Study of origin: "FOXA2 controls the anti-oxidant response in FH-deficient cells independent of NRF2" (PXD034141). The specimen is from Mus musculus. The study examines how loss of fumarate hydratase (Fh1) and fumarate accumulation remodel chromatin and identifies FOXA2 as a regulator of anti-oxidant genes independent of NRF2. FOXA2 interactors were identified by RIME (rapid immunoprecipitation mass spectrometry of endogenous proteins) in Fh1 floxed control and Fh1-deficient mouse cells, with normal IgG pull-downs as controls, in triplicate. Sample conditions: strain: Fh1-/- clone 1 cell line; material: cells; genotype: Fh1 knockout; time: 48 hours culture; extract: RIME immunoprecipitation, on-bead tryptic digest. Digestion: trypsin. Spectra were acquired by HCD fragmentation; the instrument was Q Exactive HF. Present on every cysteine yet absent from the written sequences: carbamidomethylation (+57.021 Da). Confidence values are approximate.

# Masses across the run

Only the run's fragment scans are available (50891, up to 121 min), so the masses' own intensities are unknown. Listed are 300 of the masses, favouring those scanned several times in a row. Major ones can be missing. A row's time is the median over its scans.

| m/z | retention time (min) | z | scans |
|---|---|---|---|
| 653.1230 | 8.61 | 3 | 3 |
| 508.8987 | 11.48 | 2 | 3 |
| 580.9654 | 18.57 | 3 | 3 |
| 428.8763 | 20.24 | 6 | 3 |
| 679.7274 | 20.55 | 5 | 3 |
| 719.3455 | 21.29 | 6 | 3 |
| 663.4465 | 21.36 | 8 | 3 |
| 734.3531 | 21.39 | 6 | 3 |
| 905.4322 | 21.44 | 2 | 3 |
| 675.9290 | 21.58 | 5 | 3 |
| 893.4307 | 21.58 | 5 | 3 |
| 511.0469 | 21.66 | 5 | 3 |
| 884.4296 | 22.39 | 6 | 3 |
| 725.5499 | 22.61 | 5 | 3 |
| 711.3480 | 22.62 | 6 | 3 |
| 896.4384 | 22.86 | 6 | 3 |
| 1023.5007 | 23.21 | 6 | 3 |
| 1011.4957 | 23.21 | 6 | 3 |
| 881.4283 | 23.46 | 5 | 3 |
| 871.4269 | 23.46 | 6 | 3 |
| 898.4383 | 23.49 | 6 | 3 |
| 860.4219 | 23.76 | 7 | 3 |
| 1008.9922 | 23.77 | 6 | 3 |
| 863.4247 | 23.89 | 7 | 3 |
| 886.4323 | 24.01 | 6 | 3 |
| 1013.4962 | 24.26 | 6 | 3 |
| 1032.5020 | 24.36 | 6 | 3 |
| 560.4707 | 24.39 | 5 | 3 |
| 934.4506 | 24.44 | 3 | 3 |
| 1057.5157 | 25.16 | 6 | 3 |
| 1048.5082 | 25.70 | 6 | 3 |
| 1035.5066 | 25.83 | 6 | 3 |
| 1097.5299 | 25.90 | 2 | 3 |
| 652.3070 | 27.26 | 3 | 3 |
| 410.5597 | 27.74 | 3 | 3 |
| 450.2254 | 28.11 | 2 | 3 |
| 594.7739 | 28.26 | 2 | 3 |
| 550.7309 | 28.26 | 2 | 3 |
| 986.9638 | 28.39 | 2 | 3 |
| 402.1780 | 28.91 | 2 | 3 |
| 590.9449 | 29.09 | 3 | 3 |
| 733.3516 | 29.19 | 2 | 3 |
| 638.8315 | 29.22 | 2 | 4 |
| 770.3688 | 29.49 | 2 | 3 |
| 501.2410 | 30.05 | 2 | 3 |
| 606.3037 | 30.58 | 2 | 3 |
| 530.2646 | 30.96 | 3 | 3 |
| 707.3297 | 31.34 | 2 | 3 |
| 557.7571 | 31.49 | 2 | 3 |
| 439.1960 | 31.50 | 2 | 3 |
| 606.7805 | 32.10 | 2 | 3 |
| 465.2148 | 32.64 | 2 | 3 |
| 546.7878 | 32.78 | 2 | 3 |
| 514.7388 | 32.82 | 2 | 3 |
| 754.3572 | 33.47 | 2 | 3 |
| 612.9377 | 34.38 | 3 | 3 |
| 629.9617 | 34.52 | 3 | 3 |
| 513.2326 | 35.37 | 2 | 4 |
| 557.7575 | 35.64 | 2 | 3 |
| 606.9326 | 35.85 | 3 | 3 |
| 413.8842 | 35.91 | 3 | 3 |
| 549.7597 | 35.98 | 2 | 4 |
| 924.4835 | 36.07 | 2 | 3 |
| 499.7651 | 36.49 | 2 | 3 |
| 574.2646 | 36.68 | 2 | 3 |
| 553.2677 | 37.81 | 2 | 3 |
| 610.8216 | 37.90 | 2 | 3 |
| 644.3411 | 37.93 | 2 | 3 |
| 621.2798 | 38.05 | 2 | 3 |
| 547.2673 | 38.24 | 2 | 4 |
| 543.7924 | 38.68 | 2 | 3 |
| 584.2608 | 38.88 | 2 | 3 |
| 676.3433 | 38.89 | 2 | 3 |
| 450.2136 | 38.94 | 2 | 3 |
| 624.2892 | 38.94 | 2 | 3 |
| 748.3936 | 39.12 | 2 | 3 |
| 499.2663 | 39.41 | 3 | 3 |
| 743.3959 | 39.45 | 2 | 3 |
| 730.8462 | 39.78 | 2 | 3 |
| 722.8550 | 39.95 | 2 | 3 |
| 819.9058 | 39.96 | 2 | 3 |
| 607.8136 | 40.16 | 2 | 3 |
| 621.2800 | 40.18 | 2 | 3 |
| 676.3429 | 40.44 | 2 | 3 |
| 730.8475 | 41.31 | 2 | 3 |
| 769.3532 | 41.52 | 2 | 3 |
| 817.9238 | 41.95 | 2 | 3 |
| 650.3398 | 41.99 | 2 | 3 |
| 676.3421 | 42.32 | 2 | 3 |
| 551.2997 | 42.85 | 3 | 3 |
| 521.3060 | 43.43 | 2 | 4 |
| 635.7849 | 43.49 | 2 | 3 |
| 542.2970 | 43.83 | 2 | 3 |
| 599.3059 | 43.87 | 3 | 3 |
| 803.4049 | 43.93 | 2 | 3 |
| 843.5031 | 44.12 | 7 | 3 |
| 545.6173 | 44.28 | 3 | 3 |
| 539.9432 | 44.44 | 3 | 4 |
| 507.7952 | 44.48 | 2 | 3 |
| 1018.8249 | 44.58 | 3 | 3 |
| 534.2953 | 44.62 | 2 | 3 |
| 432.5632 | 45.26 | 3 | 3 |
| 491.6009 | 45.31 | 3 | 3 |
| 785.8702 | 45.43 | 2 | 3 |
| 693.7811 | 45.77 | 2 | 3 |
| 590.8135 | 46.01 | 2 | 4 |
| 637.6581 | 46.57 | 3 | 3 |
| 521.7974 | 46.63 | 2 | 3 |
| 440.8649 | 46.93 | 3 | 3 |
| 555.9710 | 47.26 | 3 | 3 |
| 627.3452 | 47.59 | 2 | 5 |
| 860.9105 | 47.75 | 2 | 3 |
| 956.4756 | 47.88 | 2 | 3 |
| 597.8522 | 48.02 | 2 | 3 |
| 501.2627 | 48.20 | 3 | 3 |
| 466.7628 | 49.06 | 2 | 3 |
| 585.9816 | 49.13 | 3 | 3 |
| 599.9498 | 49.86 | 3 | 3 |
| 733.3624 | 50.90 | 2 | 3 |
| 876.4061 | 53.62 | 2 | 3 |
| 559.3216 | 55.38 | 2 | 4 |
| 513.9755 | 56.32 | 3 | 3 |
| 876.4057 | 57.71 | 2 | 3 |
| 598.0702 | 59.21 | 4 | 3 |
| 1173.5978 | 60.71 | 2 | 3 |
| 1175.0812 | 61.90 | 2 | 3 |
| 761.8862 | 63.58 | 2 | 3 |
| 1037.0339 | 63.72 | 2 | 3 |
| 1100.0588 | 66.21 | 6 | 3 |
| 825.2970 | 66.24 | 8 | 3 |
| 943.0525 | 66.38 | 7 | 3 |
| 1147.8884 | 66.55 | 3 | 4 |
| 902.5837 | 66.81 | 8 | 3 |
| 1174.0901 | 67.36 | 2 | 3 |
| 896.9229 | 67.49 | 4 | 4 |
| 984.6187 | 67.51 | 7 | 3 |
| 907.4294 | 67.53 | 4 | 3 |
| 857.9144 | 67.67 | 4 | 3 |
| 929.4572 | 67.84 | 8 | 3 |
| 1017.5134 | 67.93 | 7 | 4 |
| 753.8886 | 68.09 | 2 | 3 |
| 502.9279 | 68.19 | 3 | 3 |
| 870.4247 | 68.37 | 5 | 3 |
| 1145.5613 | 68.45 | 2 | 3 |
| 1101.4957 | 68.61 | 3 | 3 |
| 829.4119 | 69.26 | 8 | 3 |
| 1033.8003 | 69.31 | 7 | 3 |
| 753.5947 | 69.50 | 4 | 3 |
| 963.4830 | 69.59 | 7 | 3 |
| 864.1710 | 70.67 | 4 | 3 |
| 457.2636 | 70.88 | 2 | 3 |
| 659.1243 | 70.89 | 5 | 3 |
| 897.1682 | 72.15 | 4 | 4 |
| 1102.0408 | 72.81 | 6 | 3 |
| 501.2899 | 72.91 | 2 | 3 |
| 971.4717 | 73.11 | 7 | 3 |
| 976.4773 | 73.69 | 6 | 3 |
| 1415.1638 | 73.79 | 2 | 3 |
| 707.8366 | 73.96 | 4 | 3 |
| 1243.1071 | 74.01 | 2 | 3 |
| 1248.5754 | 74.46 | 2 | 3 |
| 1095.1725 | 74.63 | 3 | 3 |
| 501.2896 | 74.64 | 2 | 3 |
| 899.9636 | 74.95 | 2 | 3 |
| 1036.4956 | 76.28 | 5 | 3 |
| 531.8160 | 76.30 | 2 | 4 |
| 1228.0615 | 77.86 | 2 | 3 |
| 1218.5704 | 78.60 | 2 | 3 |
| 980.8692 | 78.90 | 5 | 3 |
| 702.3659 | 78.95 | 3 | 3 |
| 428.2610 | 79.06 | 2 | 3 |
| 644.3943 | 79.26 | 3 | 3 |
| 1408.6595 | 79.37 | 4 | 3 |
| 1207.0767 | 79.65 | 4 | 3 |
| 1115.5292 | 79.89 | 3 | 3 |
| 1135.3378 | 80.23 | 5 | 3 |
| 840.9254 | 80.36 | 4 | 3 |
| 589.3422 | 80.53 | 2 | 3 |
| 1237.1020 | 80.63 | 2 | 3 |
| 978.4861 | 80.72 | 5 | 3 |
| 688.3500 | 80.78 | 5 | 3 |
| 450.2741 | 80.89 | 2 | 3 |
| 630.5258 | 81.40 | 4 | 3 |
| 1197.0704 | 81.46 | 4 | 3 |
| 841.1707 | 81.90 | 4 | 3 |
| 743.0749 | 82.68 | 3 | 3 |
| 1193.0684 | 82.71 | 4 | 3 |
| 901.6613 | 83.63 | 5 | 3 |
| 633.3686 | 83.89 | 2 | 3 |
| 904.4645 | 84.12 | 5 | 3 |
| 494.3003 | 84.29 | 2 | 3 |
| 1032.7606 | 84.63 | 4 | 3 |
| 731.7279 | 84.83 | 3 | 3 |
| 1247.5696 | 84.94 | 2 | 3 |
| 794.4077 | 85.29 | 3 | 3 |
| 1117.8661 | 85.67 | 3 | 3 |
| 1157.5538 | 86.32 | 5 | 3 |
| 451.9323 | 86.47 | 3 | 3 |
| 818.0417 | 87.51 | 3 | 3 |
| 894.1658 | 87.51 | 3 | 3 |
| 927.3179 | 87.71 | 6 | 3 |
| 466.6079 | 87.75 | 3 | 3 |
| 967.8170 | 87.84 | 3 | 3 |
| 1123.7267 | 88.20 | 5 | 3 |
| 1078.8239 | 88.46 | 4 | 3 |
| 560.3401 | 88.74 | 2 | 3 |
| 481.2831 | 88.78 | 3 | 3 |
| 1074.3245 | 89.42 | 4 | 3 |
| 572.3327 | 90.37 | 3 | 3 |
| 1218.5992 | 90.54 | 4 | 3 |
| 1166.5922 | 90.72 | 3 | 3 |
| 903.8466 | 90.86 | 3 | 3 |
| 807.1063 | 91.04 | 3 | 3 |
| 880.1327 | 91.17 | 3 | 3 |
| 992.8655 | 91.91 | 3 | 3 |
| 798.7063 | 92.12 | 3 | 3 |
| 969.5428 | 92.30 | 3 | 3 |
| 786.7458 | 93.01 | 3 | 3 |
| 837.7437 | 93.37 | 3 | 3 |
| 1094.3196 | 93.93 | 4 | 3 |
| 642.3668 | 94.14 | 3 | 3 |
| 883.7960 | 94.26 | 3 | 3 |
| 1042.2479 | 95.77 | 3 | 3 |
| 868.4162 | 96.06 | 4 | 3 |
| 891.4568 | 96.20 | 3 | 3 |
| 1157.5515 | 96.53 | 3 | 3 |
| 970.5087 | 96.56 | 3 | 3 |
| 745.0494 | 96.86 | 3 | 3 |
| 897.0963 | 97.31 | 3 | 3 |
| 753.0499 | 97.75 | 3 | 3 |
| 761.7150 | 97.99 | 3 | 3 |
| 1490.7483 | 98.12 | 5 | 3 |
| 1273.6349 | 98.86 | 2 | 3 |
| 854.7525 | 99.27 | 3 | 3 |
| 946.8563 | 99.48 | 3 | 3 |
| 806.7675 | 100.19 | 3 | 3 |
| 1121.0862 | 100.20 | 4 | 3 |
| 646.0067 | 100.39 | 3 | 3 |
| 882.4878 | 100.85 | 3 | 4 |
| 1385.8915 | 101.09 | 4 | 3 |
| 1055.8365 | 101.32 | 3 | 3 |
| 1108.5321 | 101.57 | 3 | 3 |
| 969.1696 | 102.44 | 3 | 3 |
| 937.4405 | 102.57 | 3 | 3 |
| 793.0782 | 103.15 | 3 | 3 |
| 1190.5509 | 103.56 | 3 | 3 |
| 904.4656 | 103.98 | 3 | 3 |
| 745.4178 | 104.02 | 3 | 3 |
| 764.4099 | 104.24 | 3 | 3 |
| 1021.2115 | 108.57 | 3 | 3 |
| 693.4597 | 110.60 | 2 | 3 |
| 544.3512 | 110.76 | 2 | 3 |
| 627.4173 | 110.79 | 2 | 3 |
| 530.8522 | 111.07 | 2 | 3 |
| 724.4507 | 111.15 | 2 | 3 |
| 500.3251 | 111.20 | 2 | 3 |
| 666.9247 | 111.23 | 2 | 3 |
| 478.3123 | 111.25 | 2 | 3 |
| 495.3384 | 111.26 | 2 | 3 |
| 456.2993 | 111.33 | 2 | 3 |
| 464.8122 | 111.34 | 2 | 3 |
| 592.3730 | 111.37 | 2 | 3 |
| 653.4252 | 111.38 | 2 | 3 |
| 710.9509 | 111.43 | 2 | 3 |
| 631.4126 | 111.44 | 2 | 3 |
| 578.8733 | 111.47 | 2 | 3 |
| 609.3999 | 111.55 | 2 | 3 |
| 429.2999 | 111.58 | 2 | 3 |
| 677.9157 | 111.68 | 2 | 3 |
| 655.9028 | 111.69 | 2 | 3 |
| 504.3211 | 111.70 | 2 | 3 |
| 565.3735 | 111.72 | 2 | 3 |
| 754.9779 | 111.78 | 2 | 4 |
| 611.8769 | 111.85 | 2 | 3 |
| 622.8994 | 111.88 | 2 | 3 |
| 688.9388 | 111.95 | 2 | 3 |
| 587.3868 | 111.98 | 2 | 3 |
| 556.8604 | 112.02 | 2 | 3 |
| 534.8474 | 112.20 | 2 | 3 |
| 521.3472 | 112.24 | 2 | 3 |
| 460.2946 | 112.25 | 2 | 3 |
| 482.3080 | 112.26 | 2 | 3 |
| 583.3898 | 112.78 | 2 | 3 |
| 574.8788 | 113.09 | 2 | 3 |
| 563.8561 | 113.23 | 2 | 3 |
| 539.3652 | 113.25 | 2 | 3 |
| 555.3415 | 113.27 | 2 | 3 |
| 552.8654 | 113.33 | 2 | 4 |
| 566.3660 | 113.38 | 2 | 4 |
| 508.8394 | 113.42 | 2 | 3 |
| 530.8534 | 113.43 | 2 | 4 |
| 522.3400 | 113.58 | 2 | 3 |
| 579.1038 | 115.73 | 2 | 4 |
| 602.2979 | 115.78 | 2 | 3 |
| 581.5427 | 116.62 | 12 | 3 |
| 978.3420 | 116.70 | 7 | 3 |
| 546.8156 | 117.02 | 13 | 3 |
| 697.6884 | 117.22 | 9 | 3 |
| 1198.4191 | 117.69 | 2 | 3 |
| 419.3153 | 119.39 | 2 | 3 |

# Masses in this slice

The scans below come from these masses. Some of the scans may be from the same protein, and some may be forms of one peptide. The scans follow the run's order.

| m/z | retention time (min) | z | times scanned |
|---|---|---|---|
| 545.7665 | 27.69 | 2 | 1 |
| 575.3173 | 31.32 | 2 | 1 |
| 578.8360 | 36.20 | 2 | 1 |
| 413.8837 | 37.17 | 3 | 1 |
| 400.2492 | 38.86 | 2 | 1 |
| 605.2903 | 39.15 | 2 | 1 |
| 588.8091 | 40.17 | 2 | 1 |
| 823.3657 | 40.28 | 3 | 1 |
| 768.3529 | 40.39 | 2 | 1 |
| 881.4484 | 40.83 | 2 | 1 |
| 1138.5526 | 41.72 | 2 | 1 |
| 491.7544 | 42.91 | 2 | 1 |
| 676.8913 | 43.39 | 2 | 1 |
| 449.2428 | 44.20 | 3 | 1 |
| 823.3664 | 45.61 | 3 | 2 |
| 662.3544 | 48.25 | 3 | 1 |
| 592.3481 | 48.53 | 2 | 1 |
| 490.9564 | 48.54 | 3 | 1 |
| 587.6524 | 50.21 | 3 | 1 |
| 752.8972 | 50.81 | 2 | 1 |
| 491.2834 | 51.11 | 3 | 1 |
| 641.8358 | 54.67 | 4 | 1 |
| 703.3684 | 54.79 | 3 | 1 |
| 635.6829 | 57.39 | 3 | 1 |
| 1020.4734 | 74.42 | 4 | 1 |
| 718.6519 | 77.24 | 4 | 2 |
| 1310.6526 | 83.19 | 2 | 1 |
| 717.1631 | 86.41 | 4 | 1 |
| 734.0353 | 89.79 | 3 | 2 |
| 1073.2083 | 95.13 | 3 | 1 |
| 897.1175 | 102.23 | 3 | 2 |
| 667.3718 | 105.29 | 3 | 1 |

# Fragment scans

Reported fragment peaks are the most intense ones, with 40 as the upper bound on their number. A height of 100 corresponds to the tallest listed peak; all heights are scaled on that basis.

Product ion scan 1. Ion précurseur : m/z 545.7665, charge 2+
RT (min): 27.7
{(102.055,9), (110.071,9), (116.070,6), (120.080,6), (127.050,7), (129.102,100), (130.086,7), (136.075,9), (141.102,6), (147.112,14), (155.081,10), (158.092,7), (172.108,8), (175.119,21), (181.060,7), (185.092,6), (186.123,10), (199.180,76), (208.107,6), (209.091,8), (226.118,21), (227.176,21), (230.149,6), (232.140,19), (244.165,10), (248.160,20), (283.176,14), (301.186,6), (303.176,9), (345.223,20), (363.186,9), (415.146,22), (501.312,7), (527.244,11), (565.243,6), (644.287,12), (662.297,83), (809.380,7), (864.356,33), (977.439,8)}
Peptide matches: {"ILSDPSDDTK": 0.99}
Protein: Plectin (Plec, Q9QXS1) (or a close relative)
Labelled peaks: y1-H2O at 129.102 | y6 at 662.297 | a2 at 199.180 | y8 at 864.356 | int(DPSD) at 415.146 | b2 at 227.176 | y2 at 248.160 | y1 at 147.112 | y6-H2O at 644.287 | y3 at 363.186 | y9 at 977.439 | y1-NH3 at 130.086 | y2-H2O at 230.149 | int(PS) at 185.092 | y5 at 565.243

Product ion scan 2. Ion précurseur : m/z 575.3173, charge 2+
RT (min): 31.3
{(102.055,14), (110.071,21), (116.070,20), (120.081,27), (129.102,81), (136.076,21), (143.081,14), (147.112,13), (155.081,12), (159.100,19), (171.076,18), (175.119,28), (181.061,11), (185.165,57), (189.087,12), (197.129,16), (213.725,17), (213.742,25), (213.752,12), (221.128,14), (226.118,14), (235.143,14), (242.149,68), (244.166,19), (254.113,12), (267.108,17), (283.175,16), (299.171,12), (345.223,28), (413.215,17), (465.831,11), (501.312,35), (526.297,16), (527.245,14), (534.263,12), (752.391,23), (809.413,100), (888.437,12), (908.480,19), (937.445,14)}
Peptide matches: {"AGLVGPELHEK": 0.99}
Protein: Plectin (Plec, Q9QXS1)
Labelled peaks: y7 at 809.413 | y1-H2O at 129.102 | b3 at 242.149 | y6 at 752.391 | immonium H at 110.071 | y8 at 908.480 | y3 at 413.215 | y4 at 526.297 | immonium E at 102.055 | y1 at 147.112

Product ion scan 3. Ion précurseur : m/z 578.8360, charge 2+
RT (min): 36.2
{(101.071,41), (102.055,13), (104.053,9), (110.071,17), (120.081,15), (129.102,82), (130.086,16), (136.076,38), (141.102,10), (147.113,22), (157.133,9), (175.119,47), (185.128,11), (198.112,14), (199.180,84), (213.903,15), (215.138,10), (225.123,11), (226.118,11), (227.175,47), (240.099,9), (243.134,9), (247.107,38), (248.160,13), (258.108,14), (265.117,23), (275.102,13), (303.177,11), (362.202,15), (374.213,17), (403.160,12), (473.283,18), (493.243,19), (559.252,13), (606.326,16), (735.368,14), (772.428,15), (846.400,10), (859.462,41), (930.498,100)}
Peptide matches: {"LLASGK[Glutaryl]VAQR": 0.90}
Protein: Plectin (Plec, Q9QXS1)
Labelled peaks: y8 at 930.498 | a2 at 199.180 | b2 at 227.175 | y1 at 175.119 | immonium Q at 101.071 | y7 at 859.462 | y4 at 473.283 | y3 at 374.213 | y6 at 772.428 | y2 at 303.177 | int(LA) at 185.128 | int(LA-CO) at 157.133

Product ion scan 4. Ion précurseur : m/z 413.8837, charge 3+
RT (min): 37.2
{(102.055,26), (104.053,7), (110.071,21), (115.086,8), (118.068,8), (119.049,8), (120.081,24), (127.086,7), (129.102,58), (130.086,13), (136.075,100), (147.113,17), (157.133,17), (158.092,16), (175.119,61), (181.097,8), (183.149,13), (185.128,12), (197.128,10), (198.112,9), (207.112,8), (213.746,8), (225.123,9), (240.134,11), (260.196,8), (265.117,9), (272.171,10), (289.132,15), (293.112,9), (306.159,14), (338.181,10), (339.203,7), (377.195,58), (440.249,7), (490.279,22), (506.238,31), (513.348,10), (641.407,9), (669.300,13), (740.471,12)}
Peptide matches: {"EKVTIYEAMR": 0.99}
Protein: Plectin (Plec, Q9QXS1)
Labelled peaks: immonium Y at 136.075 | y1 at 175.119 | y3 at 377.195 | y4 at 506.238 | a1 at 102.055 | y1-NH3 at 158.092 | y2-NH3 at 289.132 | y2 at 306.159 | y5 at 669.300 | b2-H2O at 240.134 | int(YE-CO) at 265.117 | int(YE) at 293.112 | b4-H2O at 440.249 | immonium M at 104.053 | b3-H2O at 339.203

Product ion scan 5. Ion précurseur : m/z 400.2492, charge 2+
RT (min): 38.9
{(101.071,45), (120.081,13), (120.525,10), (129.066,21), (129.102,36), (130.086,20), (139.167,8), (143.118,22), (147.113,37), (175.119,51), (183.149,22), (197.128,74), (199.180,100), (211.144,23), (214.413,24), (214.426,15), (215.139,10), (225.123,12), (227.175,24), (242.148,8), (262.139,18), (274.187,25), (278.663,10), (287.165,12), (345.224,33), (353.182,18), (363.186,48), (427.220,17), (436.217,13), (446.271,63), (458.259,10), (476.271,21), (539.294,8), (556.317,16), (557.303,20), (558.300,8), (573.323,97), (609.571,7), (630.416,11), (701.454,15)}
Peptide matches: {"LLPLTDK": 0.99}
Protein: Plectin (Plec, Q9QXS1)
Labelled peaks: a2 at 199.180 | y5 at 573.323 | y3 at 363.186 | y1 at 147.113 | y1-H2O at 129.102 | b2 at 227.175 | y4 at 476.271 | y1-NH3 at 130.086 | y2 at 262.139 | int(PLTD) at 427.220 | y5(2+) at 287.165 | y4-H2O at 458.259

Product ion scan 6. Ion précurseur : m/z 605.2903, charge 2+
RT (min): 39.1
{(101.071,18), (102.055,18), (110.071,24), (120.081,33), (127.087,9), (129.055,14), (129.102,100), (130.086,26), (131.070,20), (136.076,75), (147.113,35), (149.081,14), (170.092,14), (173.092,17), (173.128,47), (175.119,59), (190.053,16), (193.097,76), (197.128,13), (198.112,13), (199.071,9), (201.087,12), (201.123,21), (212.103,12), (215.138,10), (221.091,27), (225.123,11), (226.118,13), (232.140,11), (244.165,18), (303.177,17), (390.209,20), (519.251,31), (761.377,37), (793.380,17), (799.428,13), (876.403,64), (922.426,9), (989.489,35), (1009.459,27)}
Peptide matches: {"GYLDK[Glutaryl]ETNR": 0.90}
Protein: Plectin (Plec, Q9QXS1)
Labelled peaks: a2 at 193.097 | immonium Y at 136.076 | y6 at 876.403 | y1 at 175.119 | y5 at 761.377 | y7 at 989.489 | y4 at 519.251 | b2 at 221.091 | y3 at 390.209 | immonium E at 102.055

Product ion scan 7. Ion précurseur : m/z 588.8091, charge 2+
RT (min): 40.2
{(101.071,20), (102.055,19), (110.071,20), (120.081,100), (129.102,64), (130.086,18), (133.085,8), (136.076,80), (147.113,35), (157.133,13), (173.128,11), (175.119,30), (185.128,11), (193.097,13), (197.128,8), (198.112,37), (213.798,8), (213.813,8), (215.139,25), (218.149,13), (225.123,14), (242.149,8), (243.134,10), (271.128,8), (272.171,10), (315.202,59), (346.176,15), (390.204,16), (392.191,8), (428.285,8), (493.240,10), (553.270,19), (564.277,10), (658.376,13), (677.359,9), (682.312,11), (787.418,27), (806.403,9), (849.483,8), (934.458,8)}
Peptide matches: {"FK[Glutaryl]ETELPAK": 0.90}
Protein: Plectin (Plec, Q9QXS1)
Labelled peaks: immonium F at 120.081 | y1-H2O at 129.102 | y3 at 315.202 | y1 at 147.113 | y7 at 787.418 | immonium E at 102.055 | y1-NH3 at 130.086 | b2 at 390.204 | y2 at 218.149 | y6 at 658.376 | y4 at 428.285

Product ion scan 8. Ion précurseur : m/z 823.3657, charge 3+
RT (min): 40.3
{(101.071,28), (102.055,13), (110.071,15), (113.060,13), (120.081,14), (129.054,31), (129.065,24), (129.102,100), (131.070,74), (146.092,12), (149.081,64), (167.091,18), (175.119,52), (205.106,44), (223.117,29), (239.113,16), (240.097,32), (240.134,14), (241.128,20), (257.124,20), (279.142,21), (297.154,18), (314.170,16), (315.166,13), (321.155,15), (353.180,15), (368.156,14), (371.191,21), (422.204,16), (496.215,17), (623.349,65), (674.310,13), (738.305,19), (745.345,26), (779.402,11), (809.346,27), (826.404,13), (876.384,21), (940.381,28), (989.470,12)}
Peptide matches: {"QQQQMEQEKQELMASM[Oxidation]EEAR": 0.90}
Protein: Plectin (Plec, Q9QXS1)
Labelled peaks: y1 at 175.119 | b2-NH3 at 240.097 | y8 at 940.381 | a1 at 101.071 | y7 at 809.346 | y7-CH4SO at 745.345 | y8-CH4SO at 876.384 | int(QEL) at 371.191 | b2 at 257.124 | y6 at 738.305 | b4-NH3 at 496.215 | b2-H2O at 239.113 | int(QEL-H2O) at 353.180 | b3-NH3 at 368.156 | immonium E at 102.055 | y6-CH4SO at 674.310 | y9-CH4SO at 989.470

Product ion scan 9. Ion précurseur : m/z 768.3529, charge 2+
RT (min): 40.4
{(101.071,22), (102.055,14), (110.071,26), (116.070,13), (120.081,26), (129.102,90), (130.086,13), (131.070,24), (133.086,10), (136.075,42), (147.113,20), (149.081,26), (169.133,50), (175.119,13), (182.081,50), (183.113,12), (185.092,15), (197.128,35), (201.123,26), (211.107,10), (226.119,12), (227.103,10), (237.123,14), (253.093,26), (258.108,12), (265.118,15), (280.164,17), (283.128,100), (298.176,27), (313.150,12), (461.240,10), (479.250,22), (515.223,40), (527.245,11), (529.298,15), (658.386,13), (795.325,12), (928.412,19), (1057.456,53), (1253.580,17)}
Peptide matches: {"VYHDPSTQEPVTY": 0.90}
Protein: Plectin (Plec, Q9QXS1)
Labelled peaks: y2 at 283.128 | b9 at 1057.456 | y1 at 182.081 | immonium Y at 136.075 | b4 at 515.223 | int(PVT) at 298.176 | immonium H at 110.071 | y4 at 479.250 | immonium Q at 101.071 | b8 at 928.412 | int(PVT-H2O) at 280.164 | b11 at 1253.580 | y2-H2O at 265.118 | immonium E at 102.055 | y4-H2O at 461.240

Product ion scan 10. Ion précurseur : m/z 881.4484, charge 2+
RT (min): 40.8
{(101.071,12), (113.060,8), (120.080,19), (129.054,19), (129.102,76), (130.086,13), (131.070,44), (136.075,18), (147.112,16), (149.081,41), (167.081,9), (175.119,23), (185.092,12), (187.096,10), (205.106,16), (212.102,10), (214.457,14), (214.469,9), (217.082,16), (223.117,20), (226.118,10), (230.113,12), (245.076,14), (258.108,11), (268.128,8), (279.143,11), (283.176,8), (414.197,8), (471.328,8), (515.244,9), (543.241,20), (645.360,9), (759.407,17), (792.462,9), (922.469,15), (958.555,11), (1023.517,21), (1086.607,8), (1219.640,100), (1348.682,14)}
Peptide matches: {"PSTQEPVTYSQLQQR": 0.99}
Protein: Plectin (Plec, Q9QXS1)
Labelled peaks: y10 at 1219.640 | y1 at 175.119 | y8 at 1023.517 | b5 at 543.241 | immonium Y at 136.075 | y6 at 759.407 | y7 at 922.469 | y11 at 1348.682 | b2 at 185.092 | immonium Q at 101.071 | a5 at 515.244 | b2-H2O at 167.081 | b3-H2O at 268.128 | b4 at 414.197

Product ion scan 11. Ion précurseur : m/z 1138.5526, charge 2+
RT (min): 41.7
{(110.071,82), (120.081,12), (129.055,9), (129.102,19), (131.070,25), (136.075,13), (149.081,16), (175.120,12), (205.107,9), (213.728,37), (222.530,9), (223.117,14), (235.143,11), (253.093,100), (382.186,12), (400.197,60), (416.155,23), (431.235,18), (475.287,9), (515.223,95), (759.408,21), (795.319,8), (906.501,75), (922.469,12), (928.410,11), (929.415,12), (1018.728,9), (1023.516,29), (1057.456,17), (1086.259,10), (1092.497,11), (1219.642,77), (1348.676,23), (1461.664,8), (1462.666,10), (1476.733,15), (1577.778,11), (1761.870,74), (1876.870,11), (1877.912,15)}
Relative to scan 10, the neutral mass is about 514.21 Da heavier. Recurring here: scan 10's y1, y6, y7, y8, y10 and y11. Shifted by that mass: that scan's b4 to 928.410 (b8 here), b5 to 1057.456 (b9 here).
Peptide matches: {"VYHDPSTQEPVTYSQLQQR": 0.99}
Protein: Plectin (Plec, Q9QXS1)
Labelled peaks: int(HD) at 253.093 | b4 at 515.223 | immonium H at 110.071 | y10 at 1219.642 | y15 at 1761.870 | b3 at 400.197 | y8 at 1023.516 | y11 at 1348.676 | int(YHD) at 416.155 | y6 at 759.408 | y3 at 431.235 | b9 at 1057.456 | y12 at 1476.733 | immonium Y at 136.075 | y1 at 175.120 | b3-H2O at 382.186 | b8 13C at 929.415 | y7 at 922.469 | b8 at 928.410 | a2 at 235.143 | y13 at 1577.778

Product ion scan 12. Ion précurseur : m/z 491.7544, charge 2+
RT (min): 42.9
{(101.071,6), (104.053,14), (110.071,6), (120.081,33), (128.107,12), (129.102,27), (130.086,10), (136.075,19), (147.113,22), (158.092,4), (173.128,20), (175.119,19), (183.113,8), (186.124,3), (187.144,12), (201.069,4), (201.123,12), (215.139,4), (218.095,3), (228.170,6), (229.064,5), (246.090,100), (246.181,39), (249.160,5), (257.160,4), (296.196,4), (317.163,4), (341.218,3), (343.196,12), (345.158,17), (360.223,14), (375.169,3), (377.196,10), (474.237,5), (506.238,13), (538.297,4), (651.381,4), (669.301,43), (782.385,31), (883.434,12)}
Relative to scan 4, this peptide measures about 257.14 Da lighter. Shared peaks include scan 4's y1, y3, y4 and y5.
Peptide matches: {"VTIYEAMR": 0.99}
Protein: Plectin (Plec, Q9QXS1)
Labelled peaks: y5 at 669.301 | y6 at 782.385 | a2 at 173.128 | immonium Y at 136.075 | y1 at 175.119 | immonium M at 104.053 | y4 at 506.238 | y7 at 883.434 | b2 at 201.123 | y3 at 377.196 | b2-H2O at 183.113 | y1-NH3 at 158.092 | b3-H2O at 296.196

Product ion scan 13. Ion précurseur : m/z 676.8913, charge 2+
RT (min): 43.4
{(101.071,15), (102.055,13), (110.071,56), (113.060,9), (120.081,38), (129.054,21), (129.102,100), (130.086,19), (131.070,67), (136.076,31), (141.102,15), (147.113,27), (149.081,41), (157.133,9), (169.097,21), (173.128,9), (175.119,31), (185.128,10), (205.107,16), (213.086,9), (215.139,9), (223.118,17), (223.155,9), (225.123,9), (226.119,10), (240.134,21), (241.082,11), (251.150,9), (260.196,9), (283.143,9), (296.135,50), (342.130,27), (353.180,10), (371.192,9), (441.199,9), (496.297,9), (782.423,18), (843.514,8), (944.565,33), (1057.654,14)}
Peptide matches: {"TGHITVEK[Glutaryl]IIK": 0.85}
Protein: Plectin (Plec, Q9QXS1)
Labelled peaks: y1-H2O at 129.102 | immonium H at 110.071 | b3 at 296.135 | y7 at 944.565 | y1 at 147.113 | y1-NH3 at 130.086 | y8 at 1057.654 | immonium E at 102.055 | y2 at 260.196 | y6 at 843.514

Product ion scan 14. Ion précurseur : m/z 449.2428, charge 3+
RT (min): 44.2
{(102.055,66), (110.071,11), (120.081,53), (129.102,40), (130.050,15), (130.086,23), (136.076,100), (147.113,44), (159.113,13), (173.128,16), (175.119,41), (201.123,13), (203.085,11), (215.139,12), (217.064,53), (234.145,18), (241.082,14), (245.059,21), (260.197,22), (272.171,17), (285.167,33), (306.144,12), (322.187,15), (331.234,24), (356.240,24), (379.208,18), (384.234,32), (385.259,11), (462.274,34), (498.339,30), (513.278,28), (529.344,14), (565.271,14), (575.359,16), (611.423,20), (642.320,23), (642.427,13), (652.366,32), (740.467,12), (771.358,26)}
Peptide matches: {"RQVEEEIMALK": 0.99}
Protein: Plectin (Plec, Q9QXS1)
Labelled peaks: immonium E at 102.055 | y1 at 147.113 | y1-H2O at 129.102 | y4 at 462.274 | b2 at 285.167 | b3 at 384.234 | b4 at 513.278 | b6 at 771.358 | a3 at 356.240 | y3 at 331.234 | b5 at 642.320 | y1-NH3 at 130.086 | y2 at 260.197 | y5 at 575.359

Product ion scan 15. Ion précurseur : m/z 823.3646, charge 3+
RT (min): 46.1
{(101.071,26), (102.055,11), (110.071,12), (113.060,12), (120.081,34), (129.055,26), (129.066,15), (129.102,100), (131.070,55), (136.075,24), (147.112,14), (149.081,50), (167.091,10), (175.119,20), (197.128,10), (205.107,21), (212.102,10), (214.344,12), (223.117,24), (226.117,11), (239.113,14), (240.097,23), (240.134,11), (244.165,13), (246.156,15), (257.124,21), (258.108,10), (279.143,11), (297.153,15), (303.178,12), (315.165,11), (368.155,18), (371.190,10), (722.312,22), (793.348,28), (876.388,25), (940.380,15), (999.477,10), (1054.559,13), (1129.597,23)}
Same precursor as scan 8, but 6 min later. A modification may sit on another residue here, which would move the fragments between the two sites. Shared peaks include scan 8's b2, y1 and y8.
Peptide matches: {"QQQQMEQEKQELM[Oxidation]ASMEEAR": 0.90}
Protein: Plectin (Plec, Q9QXS1)
Labelled peaks: y7 at 793.348 | a1 at 101.071 | y8-CH4SO at 876.388 | b2-NH3 at 240.097 | y6 at 722.312 | b2 at 257.124 | y1 at 175.119 | b3-NH3 at 368.155 | y2 at 246.156 | y8 at 940.380 | b2-H2O at 239.113 | immonium E at 102.055 | int(QEL) at 371.190

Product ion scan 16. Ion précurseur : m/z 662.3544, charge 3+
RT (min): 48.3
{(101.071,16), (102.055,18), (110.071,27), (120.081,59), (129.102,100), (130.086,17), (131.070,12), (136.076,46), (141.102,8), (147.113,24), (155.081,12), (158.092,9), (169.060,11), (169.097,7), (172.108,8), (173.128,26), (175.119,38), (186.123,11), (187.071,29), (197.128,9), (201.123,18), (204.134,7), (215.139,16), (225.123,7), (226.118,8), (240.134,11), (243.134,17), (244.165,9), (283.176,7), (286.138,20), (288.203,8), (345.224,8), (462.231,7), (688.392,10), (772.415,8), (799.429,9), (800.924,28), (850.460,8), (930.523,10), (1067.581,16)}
Peptide matches: {"EGVVGPELHHK[Glutaryl]LLSAER": 0.90}
Protein: Plectin (Plec, Q9QXS1)
Labelled peaks: y1 at 175.119 | b2 at 187.071 | y13(2+) at 800.924 | immonium H at 110.071 | b3 at 286.138 | a1 at 102.055 | y8 at 1067.581 | b2-H2O at 169.060 | y6 at 688.392 | y7 at 930.523 | y1-NH3 at 158.092 | y14(2+) at 850.460 | y12(2+) at 772.415 | y4 at 462.231

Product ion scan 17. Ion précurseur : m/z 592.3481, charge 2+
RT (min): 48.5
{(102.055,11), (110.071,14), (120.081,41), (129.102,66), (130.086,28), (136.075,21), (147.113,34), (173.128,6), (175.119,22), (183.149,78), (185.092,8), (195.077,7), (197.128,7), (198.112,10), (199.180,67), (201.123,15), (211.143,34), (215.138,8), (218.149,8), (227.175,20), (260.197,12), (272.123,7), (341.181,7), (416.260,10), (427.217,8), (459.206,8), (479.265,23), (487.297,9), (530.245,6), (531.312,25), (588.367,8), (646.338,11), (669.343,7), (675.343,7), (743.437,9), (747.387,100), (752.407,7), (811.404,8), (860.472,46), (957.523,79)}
Relative to scan 5, this peptide measures about 384.20 Da heavier. Recurring here: scan 5's b2 and y1. Moved by the same mass, divided by the ion's charge: that scan's y2 to 646.338 (y5 here), y3 to 747.387 (y6 here), y4 to 860.472 (y7 here), y5 to 957.523 (y8 here), y5(2+) to 479.265 (y8(2+) here).
Peptide matches: {"LLPLTDK[Glutaryl]AAK": 0.90}
Protein: Plectin (Plec, Q9QXS1)
Labelled peaks: y6 at 747.387 | y8 at 957.523 | int(LP-CO) at 183.149 | a2 at 199.180 | y1-H2O at 129.102 | y7 at 860.472 | int(LP) at 211.143 | y1 at 147.113 | y1-NH3 at 130.086 | y4 at 531.312 | y8(2+) at 479.265 | b2 at 227.175 | y2-NH3 at 201.123 | y5 at 646.338 | y2 at 218.149 | int(PLTD) at 427.217 | int(TDK[Glutaryl]) at 459.206 | int(LT) at 215.138 | int(LT-H2O) at 197.128 | int(PLTDK[Glutaryl]) at 669.343 | int(TDK[Glutaryl]A) at 530.245

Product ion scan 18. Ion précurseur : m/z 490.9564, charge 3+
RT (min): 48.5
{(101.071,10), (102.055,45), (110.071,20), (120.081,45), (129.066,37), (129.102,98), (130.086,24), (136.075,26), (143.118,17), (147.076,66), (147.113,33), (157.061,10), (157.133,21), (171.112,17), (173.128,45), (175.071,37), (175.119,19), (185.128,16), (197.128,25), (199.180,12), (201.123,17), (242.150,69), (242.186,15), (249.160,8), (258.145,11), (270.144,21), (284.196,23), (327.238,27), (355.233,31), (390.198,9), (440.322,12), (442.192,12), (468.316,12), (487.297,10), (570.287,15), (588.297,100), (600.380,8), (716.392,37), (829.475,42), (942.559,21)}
Peptide matches: {"SSIAGLLLKPTNEK": 0.99}
Protein: Plectin (Plec, Q9QXS1)
Labelled peaks: y5 at 588.297 | y1-H2O at 129.102 | int(IAG) at 242.150 | a2 at 147.076 | immonium E at 102.055 | y7 at 829.475 | b2 at 175.071 | y6 at 716.392 | y1 at 147.113 | int(IAGL) at 355.233 | y1-NH3 at 130.086 | int(GLL) at 284.196 | b3-H2O at 270.144 | y8 at 942.559 | y5-H2O at 570.287 | int(PTNE) at 442.192 | y2-H2O at 258.145 | b2-H2O at 157.061 | y3 at 390.198

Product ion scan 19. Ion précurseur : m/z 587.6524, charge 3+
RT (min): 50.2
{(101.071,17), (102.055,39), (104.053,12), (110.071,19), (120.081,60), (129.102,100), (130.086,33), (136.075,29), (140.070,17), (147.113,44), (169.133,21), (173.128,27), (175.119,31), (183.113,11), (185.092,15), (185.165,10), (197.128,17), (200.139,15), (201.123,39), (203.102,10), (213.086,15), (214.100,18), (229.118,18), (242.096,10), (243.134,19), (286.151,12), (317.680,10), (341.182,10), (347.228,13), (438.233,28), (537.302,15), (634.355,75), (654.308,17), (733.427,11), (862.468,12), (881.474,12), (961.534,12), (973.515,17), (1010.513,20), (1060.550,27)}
Peptide matches: {"ETLEQAKVEVPVGSFK": 0.90}
Protein: Plectin (Plec, Q9QXS1)
Labelled peaks: y1-H2O at 129.102 | y6 at 634.355 | immonium F at 120.081 | y1 at 147.113 | int(VE-CO) at 201.123 | a1 at 102.055 | y1-NH3 at 130.086 | y4 at 438.233 | int(VP-CO) at 169.133 | b9-H2O at 1010.513 | int(LE) at 243.134 | int(VE) at 229.118 | immonium Q at 101.071 | b6-H2O at 654.308 | int(VP) at 197.128 | b2-H2O at 213.086 | y5 at 537.302 | int(AK) at 200.139 | y8 at 862.468 | b8-H2O at 881.474 | y9 at 961.534 | y7 at 733.427 | a2 at 203.102 | int(PVGS) at 341.182 | y6(2+) at 317.680

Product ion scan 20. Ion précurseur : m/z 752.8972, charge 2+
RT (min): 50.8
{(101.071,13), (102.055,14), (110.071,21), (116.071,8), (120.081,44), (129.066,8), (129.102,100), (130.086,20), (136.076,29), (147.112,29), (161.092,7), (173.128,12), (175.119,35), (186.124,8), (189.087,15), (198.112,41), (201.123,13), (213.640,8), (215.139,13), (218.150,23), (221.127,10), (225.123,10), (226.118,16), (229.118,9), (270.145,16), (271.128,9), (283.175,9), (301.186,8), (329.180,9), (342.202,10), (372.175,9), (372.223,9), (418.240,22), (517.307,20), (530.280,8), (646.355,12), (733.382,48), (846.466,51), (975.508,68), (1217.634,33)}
Peptide matches: {"TSVK[Glutaryl]ELSEVGSVR": 0.90}
Protein: Plectin (Plec, Q9QXS1)
Labelled peaks: y9 at 975.508 | y8 at 846.466 | y7 at 733.382 | y1 at 175.119 | y10 at 1217.634 | y4 at 418.240 | y5 at 517.307 | b3-H2O at 270.145 | b2 at 189.087 | immonium E at 102.055 | y6 at 646.355 | b4 at 530.280 | a2 at 161.092

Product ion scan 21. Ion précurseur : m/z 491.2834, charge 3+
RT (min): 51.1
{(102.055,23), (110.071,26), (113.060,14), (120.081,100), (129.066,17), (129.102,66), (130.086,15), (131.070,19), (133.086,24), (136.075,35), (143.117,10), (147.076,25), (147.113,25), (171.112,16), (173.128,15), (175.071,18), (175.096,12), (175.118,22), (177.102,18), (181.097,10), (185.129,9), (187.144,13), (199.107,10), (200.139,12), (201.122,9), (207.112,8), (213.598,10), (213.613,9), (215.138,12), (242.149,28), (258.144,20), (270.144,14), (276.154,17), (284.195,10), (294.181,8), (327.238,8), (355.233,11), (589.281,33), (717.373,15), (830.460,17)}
Relative to scan 18, this peptide measures about 0.98 Da heavier. Recurring here: that scan's b2 and y1. Shifted by that mass: scan 18's y5 to 589.281, y6 to 717.373, y7 to 830.460.
Peptide matches: {"SSIAGLLLKPTN[Deamidated]EK": 0.90}
Protein: Plectin (Plec, Q9QXS1)
Labelled peaks: y1-H2O at 129.102 | y5 at 589.281 | int(IAG) at 242.149 | y1 at 147.113 | a2 at 147.076 | immonium E at 102.055 | y2-H2O at 258.144 | b2 at 175.071 | y2 at 276.154 | y7 at 830.460 | y1-NH3 at 130.086 | y6 at 717.373 | b3-H2O at 270.144 | int(IAGL) at 355.233 | int(GLL) at 284.195

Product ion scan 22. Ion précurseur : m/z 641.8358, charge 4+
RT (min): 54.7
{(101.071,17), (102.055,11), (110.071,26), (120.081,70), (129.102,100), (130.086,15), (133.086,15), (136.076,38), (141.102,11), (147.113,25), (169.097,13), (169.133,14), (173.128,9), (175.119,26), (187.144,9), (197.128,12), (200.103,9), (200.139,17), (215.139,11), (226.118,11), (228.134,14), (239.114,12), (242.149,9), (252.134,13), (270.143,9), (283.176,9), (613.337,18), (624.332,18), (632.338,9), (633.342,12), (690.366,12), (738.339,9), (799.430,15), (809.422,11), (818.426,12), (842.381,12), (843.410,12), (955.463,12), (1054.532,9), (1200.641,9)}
Peptide matches: {"THEEQLKEAQAVPATLQELEATK": 0.90}
Protein: Plectin (Plec, Q9QXS1)
Labelled peaks: y1-H2O at 129.102 | immonium H at 110.071 | y1 at 147.113 | immonium Q at 101.071 | y1-NH3 at 130.086 | y6 at 690.366 | b2 at 239.114 | y7 at 818.426 | immonium E at 102.055 | b6 at 738.339 | y11 at 1200.641

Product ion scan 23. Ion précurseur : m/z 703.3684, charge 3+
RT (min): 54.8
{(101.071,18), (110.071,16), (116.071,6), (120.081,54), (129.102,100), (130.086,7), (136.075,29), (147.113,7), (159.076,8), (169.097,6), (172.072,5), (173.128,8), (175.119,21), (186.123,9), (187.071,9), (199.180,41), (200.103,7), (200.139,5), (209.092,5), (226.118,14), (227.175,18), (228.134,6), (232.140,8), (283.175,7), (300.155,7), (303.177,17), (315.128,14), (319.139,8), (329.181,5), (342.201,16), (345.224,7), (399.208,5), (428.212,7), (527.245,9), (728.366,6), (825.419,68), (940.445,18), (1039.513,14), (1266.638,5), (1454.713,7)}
Peptide matches: {"LLDAQLSTGGIVDPSK[Glutaryl]SHR": 0.90}
Protein: Plectin (Plec, Q9QXS1)
Labelled peaks: y6 at 825.419 | a2 at 199.180 | y1 at 175.119 | immonium Q at 101.071 | b2 at 227.175 | y7 at 940.445 | b3 at 342.201 | immonium H at 110.071 | y8 at 1039.513 | int(DAQ) at 315.128 | int(LDA) at 300.155 | int(LDAQ) at 428.212 | y13 at 1454.713 | y5 at 728.366 | int(GGI) at 228.134 | y3 at 399.208 | int(QLS) at 329.181 | y11 at 1266.638

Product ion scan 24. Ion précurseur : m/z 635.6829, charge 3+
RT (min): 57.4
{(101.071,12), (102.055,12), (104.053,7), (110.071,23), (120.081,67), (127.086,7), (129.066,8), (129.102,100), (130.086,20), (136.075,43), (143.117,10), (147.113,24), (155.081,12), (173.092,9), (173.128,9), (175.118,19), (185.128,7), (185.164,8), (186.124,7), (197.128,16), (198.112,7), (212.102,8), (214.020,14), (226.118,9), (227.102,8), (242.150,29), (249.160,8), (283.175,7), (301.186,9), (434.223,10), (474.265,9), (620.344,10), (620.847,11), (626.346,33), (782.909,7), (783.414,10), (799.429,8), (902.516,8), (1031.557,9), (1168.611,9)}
Against scan 2, the neutral mass is about 755.41 Da heavier. The peaks in common include that scan's b3 and y1. Shifted by that mass: that scan's y3 to 1168.611 (y9 here).
Peptide matches: {"AGLVGPELHEK[Glutaryl]LLSAEK": 0.85}
Protein: Plectin (Plec, Q9QXS1)
Labelled peaks: y1-H2O at 129.102 | b3 at 242.150 | y1 at 147.113 | immonium H at 110.071 | y1-NH3 at 130.086 | a2 at 101.071 | immonium E at 102.055 | y13(2+) 13C at 783.414 | y4 at 434.223 | y9 at 1168.611 | y8 at 1031.557 | y7 at 902.516 | b2 at 129.066 | y13(2+) at 782.909

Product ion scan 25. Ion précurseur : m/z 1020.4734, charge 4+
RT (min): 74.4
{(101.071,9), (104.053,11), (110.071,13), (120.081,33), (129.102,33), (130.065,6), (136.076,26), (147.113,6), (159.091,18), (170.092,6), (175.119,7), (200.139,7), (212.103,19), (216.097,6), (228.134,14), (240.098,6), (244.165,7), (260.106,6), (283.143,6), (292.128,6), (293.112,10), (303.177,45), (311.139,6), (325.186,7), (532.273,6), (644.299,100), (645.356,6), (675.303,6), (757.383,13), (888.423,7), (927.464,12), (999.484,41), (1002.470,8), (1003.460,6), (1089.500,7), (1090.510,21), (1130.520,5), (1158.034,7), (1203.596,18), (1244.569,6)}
Peptide matches: {"RAFEETQIDIPGGGSHGGSSMSLWEVMQSNMIPEDQR via the M+2 peak": 0.85}
Protein: Plectin (Plec, Q9QXS1)
Labelled peaks: y5 at 644.299 | y2 at 303.177 | immonium F at 120.081 | b9 at 1090.510 | int(PGG) at 212.103 | b10 at 1203.596 | immonium W at 159.091 | immonium H at 110.071 | y6 at 757.383 | immonium M at 104.053 | immonium Q at 101.071 | y8 at 1002.470 | y1 at 175.119 | y9 at 1089.500 | b23(2+) at 1158.034 | y7 at 888.423 | int(IPGG) at 325.186 | int(QS) at 216.097 | int(MQ) at 260.106

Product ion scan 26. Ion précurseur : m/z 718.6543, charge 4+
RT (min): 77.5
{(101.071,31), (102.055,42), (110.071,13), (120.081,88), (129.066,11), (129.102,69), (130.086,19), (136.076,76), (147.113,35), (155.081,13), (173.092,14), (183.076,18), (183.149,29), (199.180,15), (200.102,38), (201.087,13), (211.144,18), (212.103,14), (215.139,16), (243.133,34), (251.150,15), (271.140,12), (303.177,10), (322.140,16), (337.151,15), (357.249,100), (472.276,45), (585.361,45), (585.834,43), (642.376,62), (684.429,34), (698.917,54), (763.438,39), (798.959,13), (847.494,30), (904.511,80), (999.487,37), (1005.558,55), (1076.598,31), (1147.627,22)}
Peptide matches: {"KGIIRPGTAFELLEAQAATGYVIDPIK": 0.99}
Protein: Plectin (Plec, Q9QXS1)
Labelled peaks: y3 at 357.249 | immonium F at 120.081 | y8 at 904.511 | immonium Y at 136.076 | y1-H2O at 129.102 | b12(2+) at 642.376 | y9 at 1005.558 | b13(2+) at 698.917 | y5 at 585.361 | y4 at 472.276 | b11(2+) at 585.834 | immonium E at 102.055 | b14(2+) at 763.438 | int(AQ) at 200.102 | y1 at 147.113 | y6 at 684.429 | int(EL) at 243.133 | y10 at 1076.598 | immonium Q at 101.071 | y7 at 847.494 | int(PI-CO) at 183.149 | y11 at 1147.627 | y1-NH3 at 130.086 | int(EA-H2O) at 183.076 | int(PI) at 211.144 | int(EL-CO) at 215.139 | int(TGY) at 322.140 | int(TA) at 173.092 | int(EA) at 201.087 | int(PG) at 155.081 | b15(2+) at 798.959 | int(AQA) at 271.140

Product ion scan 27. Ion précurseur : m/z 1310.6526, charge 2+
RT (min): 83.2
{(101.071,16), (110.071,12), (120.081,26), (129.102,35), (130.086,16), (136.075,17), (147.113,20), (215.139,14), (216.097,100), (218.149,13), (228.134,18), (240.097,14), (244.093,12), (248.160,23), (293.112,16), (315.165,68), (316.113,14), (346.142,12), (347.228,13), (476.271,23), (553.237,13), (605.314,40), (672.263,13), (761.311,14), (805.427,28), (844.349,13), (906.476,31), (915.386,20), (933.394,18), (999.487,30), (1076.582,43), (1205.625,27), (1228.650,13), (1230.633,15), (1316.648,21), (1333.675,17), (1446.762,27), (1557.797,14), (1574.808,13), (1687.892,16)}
Peptide matches: {"SQVMDEATALQLQEGLTSIEEVTK": 0.99}
Protein: Plectin (Plec, Q9QXS1)
Labelled peaks: b2 at 216.097 | b3 at 315.165 | y10 at 1076.582 | y5 at 605.314 | y1-H2O at 129.102 | y8 at 906.476 | y7 at 805.427 | y11 at 1205.625 | y13 at 1446.762 | y2 at 248.160 | y4 at 476.271 | y12-NH3 at 1316.648 | y1 at 147.113 | b9-H2O at 915.386 | b9 at 933.394 | int(QV) at 228.134 | y12 at 1333.675 | y1-NH3 at 130.086 | immonium Q at 101.071 | int(DEA) at 316.113 | int(LT) at 215.139 | b7 at 761.311 | y14-NH3 at 1557.797 | y3 at 347.228 | b8-H2O at 844.349 | b6-H2O at 672.263 | int(VMD) at 346.142

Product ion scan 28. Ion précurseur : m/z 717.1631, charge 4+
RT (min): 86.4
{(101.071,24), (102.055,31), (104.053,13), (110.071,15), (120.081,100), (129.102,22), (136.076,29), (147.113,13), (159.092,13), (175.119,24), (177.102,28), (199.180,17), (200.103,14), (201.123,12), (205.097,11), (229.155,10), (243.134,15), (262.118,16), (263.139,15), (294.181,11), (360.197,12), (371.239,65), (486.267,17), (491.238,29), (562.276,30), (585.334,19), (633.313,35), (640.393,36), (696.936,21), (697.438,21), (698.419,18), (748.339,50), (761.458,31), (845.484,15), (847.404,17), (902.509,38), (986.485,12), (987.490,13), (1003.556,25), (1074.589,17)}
Peptide matches: {"RGLLRPSTATLLLEAQAATGFLVDPVR": 0.90}
Protein: Plectin (Plec, Q9QXS1)
Labelled peaks: immonium F at 120.081 | y3 at 371.239 | y8 at 902.509 | b12(2+) at 640.393 | immonium E at 102.055 | b14(2+) at 761.458 | int(GF-CO) at 177.102 | y9 at 1003.556 | y1 at 175.119 | immonium Q at 101.071 | b13(2+) 13C at 697.438 | b13(2+) at 696.936 | y5 at 585.334 | y6 at 698.419 | y4 at 486.267 | y10 at 1074.589 | y7 at 845.484 | int(LE) at 243.134 | int(AQ) at 200.103 | int(GF) at 205.097

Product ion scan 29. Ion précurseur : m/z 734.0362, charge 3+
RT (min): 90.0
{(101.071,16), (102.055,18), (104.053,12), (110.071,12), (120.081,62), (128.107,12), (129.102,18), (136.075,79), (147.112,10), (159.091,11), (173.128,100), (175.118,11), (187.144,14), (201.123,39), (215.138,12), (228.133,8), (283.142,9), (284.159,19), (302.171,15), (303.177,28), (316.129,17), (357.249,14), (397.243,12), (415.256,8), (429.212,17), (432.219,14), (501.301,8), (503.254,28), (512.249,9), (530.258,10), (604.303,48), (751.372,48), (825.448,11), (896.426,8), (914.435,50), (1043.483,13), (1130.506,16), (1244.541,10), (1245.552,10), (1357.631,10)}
Peptide matches: {"TVTIWEIINSEYFTAEQR": 0.99}
Protein: Plectin (Plec, Q9QXS1)
Labelled peaks: a2 at 173.128 | immonium Y at 136.075 | immonium F at 120.081 | y7 at 914.435 | y5 at 604.303 | y6 at 751.372 | b2 at 201.123 | y2 at 303.177 | y4 at 503.254 | b3-H2O at 284.159 | immonium E at 102.055 | int(IWE) at 429.212 | int(WE) at 316.129 | immonium Q at 101.071 | y9 at 1130.506 | b3 at 302.171 | y3 at 432.219 | int(TI-CO) at 187.144 | y8 at 1043.483 | int(TI) at 215.138 | b4-H2O at 397.243 | y1 at 175.118 | b7-H2O at 825.448 | immonium W at 159.091 | y10 13C at 1245.552 | y10 at 1244.541 | int(TIWE) at 530.258 | y11 at 1357.631 | int(IN) at 228.133 | b4 at 415.256 | y7-H2O at 896.426

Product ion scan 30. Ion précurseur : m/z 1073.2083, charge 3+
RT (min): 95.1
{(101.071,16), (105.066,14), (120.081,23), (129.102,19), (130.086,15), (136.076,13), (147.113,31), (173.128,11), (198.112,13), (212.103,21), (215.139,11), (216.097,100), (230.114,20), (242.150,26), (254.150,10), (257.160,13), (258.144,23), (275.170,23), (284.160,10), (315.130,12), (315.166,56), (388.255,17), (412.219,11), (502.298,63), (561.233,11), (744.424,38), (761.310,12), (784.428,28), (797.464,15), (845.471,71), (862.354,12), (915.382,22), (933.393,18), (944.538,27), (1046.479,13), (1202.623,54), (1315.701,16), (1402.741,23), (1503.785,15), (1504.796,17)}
Compared with scan 27, this peptide measures about 597.31 Da heavier. Shared peaks include scan 27's b2, b3, b7, b9 and y1. Shifted by that mass: that scan's y2 to 845.471 (y6 here), y3 to 944.538 (y7 here), y5 to 1202.623 (y9 here), y7 to 1402.741 (y11 here), y8 to 1503.785 (y12 here).
Peptide matches: {"SQVMDEATALQLQEGLTSIEEVTK[Glutaryl]NLQK": 0.90}
Protein: Plectin (Plec, Q9QXS1)
Labelled peaks: b2 at 216.097 | y6 at 845.471 | y4 at 502.298 | b3 at 315.166 | y9 at 1202.623 | y5 at 744.424 | y1 at 147.113 | y7 at 944.538 | int(LQ) at 242.150 | y11 at 1402.741 | y2 at 275.170 | y2-NH3 at 258.144 | b9-H2O at 915.382 | y1-H2O at 129.102 | b9 at 933.393 | y12 13C at 1504.796 | y3 at 388.255 | immonium Q at 101.071 | y10 at 1315.701 | y1-NH3 at 130.086 | y12 at 1503.785 | y2-H2O at 257.160 | b10 at 1046.479 | b7 at 761.310 | int(QEG) at 315.130 | b8 at 862.354 | b5 at 561.233 | int(LT) at 215.139

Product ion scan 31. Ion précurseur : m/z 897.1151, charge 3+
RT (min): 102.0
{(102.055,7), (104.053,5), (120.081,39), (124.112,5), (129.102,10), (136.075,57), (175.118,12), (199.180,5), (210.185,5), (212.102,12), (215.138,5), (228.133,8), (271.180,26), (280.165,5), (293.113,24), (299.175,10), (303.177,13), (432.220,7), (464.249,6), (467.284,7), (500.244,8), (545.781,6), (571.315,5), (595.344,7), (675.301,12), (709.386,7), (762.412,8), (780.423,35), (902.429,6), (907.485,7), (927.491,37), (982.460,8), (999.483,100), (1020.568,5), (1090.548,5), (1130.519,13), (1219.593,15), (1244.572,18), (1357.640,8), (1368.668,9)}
Against scan 29, the neutral mass is about 489.24 Da heavier. Recurring here: scan 29's y1, y2, y3, y9 and y11.
Peptide matches: {"FQ[Deamidated]GRTVTIWEIINSEYFTAEQR": 0.75}
Protein: Plectin (Plec, Q9QXS1), if the peptide is right
Labelled peaks: immonium Y at 136.075 | immonium F at 120.081 | b13(2+) at 780.423 | y10 at 1244.572 | b10 at 1219.593 | y9 at 1130.519 | y2 at 303.177 | y1 at 175.118 | y11 at 1357.640 | immonium E at 102.055 | y3 at 432.220 | b9(2+) at 545.781 | b9 at 1090.548

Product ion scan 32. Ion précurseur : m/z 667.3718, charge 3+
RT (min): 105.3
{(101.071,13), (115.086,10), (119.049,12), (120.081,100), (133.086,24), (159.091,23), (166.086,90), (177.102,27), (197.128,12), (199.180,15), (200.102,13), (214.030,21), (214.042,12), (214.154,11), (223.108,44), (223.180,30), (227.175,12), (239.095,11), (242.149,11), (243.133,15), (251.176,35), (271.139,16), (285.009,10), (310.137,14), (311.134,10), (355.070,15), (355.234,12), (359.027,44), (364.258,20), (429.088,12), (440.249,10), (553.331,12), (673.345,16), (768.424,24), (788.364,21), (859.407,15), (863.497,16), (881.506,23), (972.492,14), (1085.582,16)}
Peptide matches: {"QLLSPGTALILLEAQAASGF": 0.90}
Protein: Plectin (Plec, Q9QXS1)
Labelled peaks: immonium F at 120.081 | y1 at 166.086 | y2 at 223.108 | b8 at 768.424 | b9 at 881.506 | b9-H2O at 863.497 | int(AQA) at 271.139 | int(LE) at 243.133 | int(LL-CO) at 199.180 | y3 at 310.137 | int(AQ) at 200.102 | a1 at 101.071 | int(PGTALI) at 553.331 | int(LL) at 227.175 | b3 at 355.234 | b2 at 242.149 | a2 at 214.154 | int(PGTAL) at 440.249

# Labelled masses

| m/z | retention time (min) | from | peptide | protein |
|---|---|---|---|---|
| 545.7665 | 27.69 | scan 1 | ILSDPSDDTK | Plec (or a close relative) |
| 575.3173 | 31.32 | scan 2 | AGLVGPELHEK | Plec |
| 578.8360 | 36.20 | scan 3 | LLASGK[Glutaryl]VAQR | Plec |
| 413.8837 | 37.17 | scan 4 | EKVTIYEAMR | Plec |
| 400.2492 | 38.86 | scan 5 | LLPLTDK | Plec |
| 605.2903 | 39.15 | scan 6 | GYLDK[Glutaryl]ETNR | Plec |
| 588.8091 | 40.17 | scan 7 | FK[Glutaryl]ETELPAK | Plec |
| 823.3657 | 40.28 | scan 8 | QQQQMEQEKQELMASM[Oxidation]EEAR | Plec |
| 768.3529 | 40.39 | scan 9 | VYHDPSTQEPVTY | Plec |
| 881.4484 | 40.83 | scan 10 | PSTQEPVTYSQLQQR | Plec |
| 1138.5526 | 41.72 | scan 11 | VYHDPSTQEPVTYSQLQQR | Plec |
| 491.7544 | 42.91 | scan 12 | VTIYEAMR | Plec |
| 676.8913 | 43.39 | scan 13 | TGHITVEK[Glutaryl]IIK | Plec |
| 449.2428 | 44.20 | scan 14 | RQVEEEIMALK | Plec |
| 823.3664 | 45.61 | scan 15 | QQQQMEQEKQELM[Oxidation]ASMEEAR | Plec |
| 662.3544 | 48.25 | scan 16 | EGVVGPELHHK[Glutaryl]LLSAER | Plec |
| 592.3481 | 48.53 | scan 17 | LLPLTDK[Glutaryl]AAK | Plec |
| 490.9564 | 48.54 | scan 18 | SSIAGLLLKPTNEK | Plec |
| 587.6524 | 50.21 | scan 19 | ETLEQAKVEVPVGSFK | Plec |
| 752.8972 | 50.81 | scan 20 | TSVK[Glutaryl]ELSEVGSVR | Plec |
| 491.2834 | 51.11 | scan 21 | SSIAGLLLKPTN[Deamidated]EK | Plec |
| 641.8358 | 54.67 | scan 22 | THEEQLKEAQAVPATLQELEATK | Plec |
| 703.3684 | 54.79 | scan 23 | LLDAQLSTGGIVDPSK[Glutaryl]SHR | Plec |
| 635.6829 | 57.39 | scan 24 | AGLVGPELHEK[Glutaryl]LLSAEK | Plec |
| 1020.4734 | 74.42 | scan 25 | RAFEETQIDIPGGGSHGGSSMSLWEVMQSNMIPEDQR via the M+2 peak | Plec |
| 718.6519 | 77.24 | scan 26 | KGIIRPGTAFELLEAQAATGYVIDPIK | Plec |
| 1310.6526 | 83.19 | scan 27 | SQVMDEATALQLQEGLTSIEEVTK | Plec |
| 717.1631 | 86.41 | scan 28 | RGLLRPSTATLLLEAQAATGFLVDPVR | Plec |
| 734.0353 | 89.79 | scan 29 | TVTIWEIINSEYFTAEQR | Plec |
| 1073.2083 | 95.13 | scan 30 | SQVMDEATALQLQEGLTSIEEVTK[Glutaryl]NLQK | Plec |
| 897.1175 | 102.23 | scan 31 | FQ[Deamidated]GRTVTIWEIINSEYFTAEQR (uncertain) | Plec, if the peptide is right |
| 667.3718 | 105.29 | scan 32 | QLLSPGTALILLEAQAASGF | Plec |

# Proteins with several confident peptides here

- Scans 1, 2, 3, 4, 5, 6, 7, 8, 9, 10, 11, 12, 13, 14, 15, 16, 17, 18, 19, 20, 21, 22, 23, 24, 25, 26, 27, 28, 29, 30 and 32: 29 peptides of Plectin (Plec, Q9QXS1). These scans cover residues 472-480, 573-582, 1252-1274, 2066-2076, 2682-2701, 2840-2853, 2863-2882, 2900-2916, 2986-2995, 3025-3034, 3065-3082, 3091-3101, 3228-3244, 3277-3295, 3305-3313, 3324-3342, 3376-3391, 3480-3492, 3511-3547, 3709-3745, 4044-4071 and 4099-4125 of its 4691 residues. 1 of the peptides could also come from a close relative. Scan 31 may belong here too.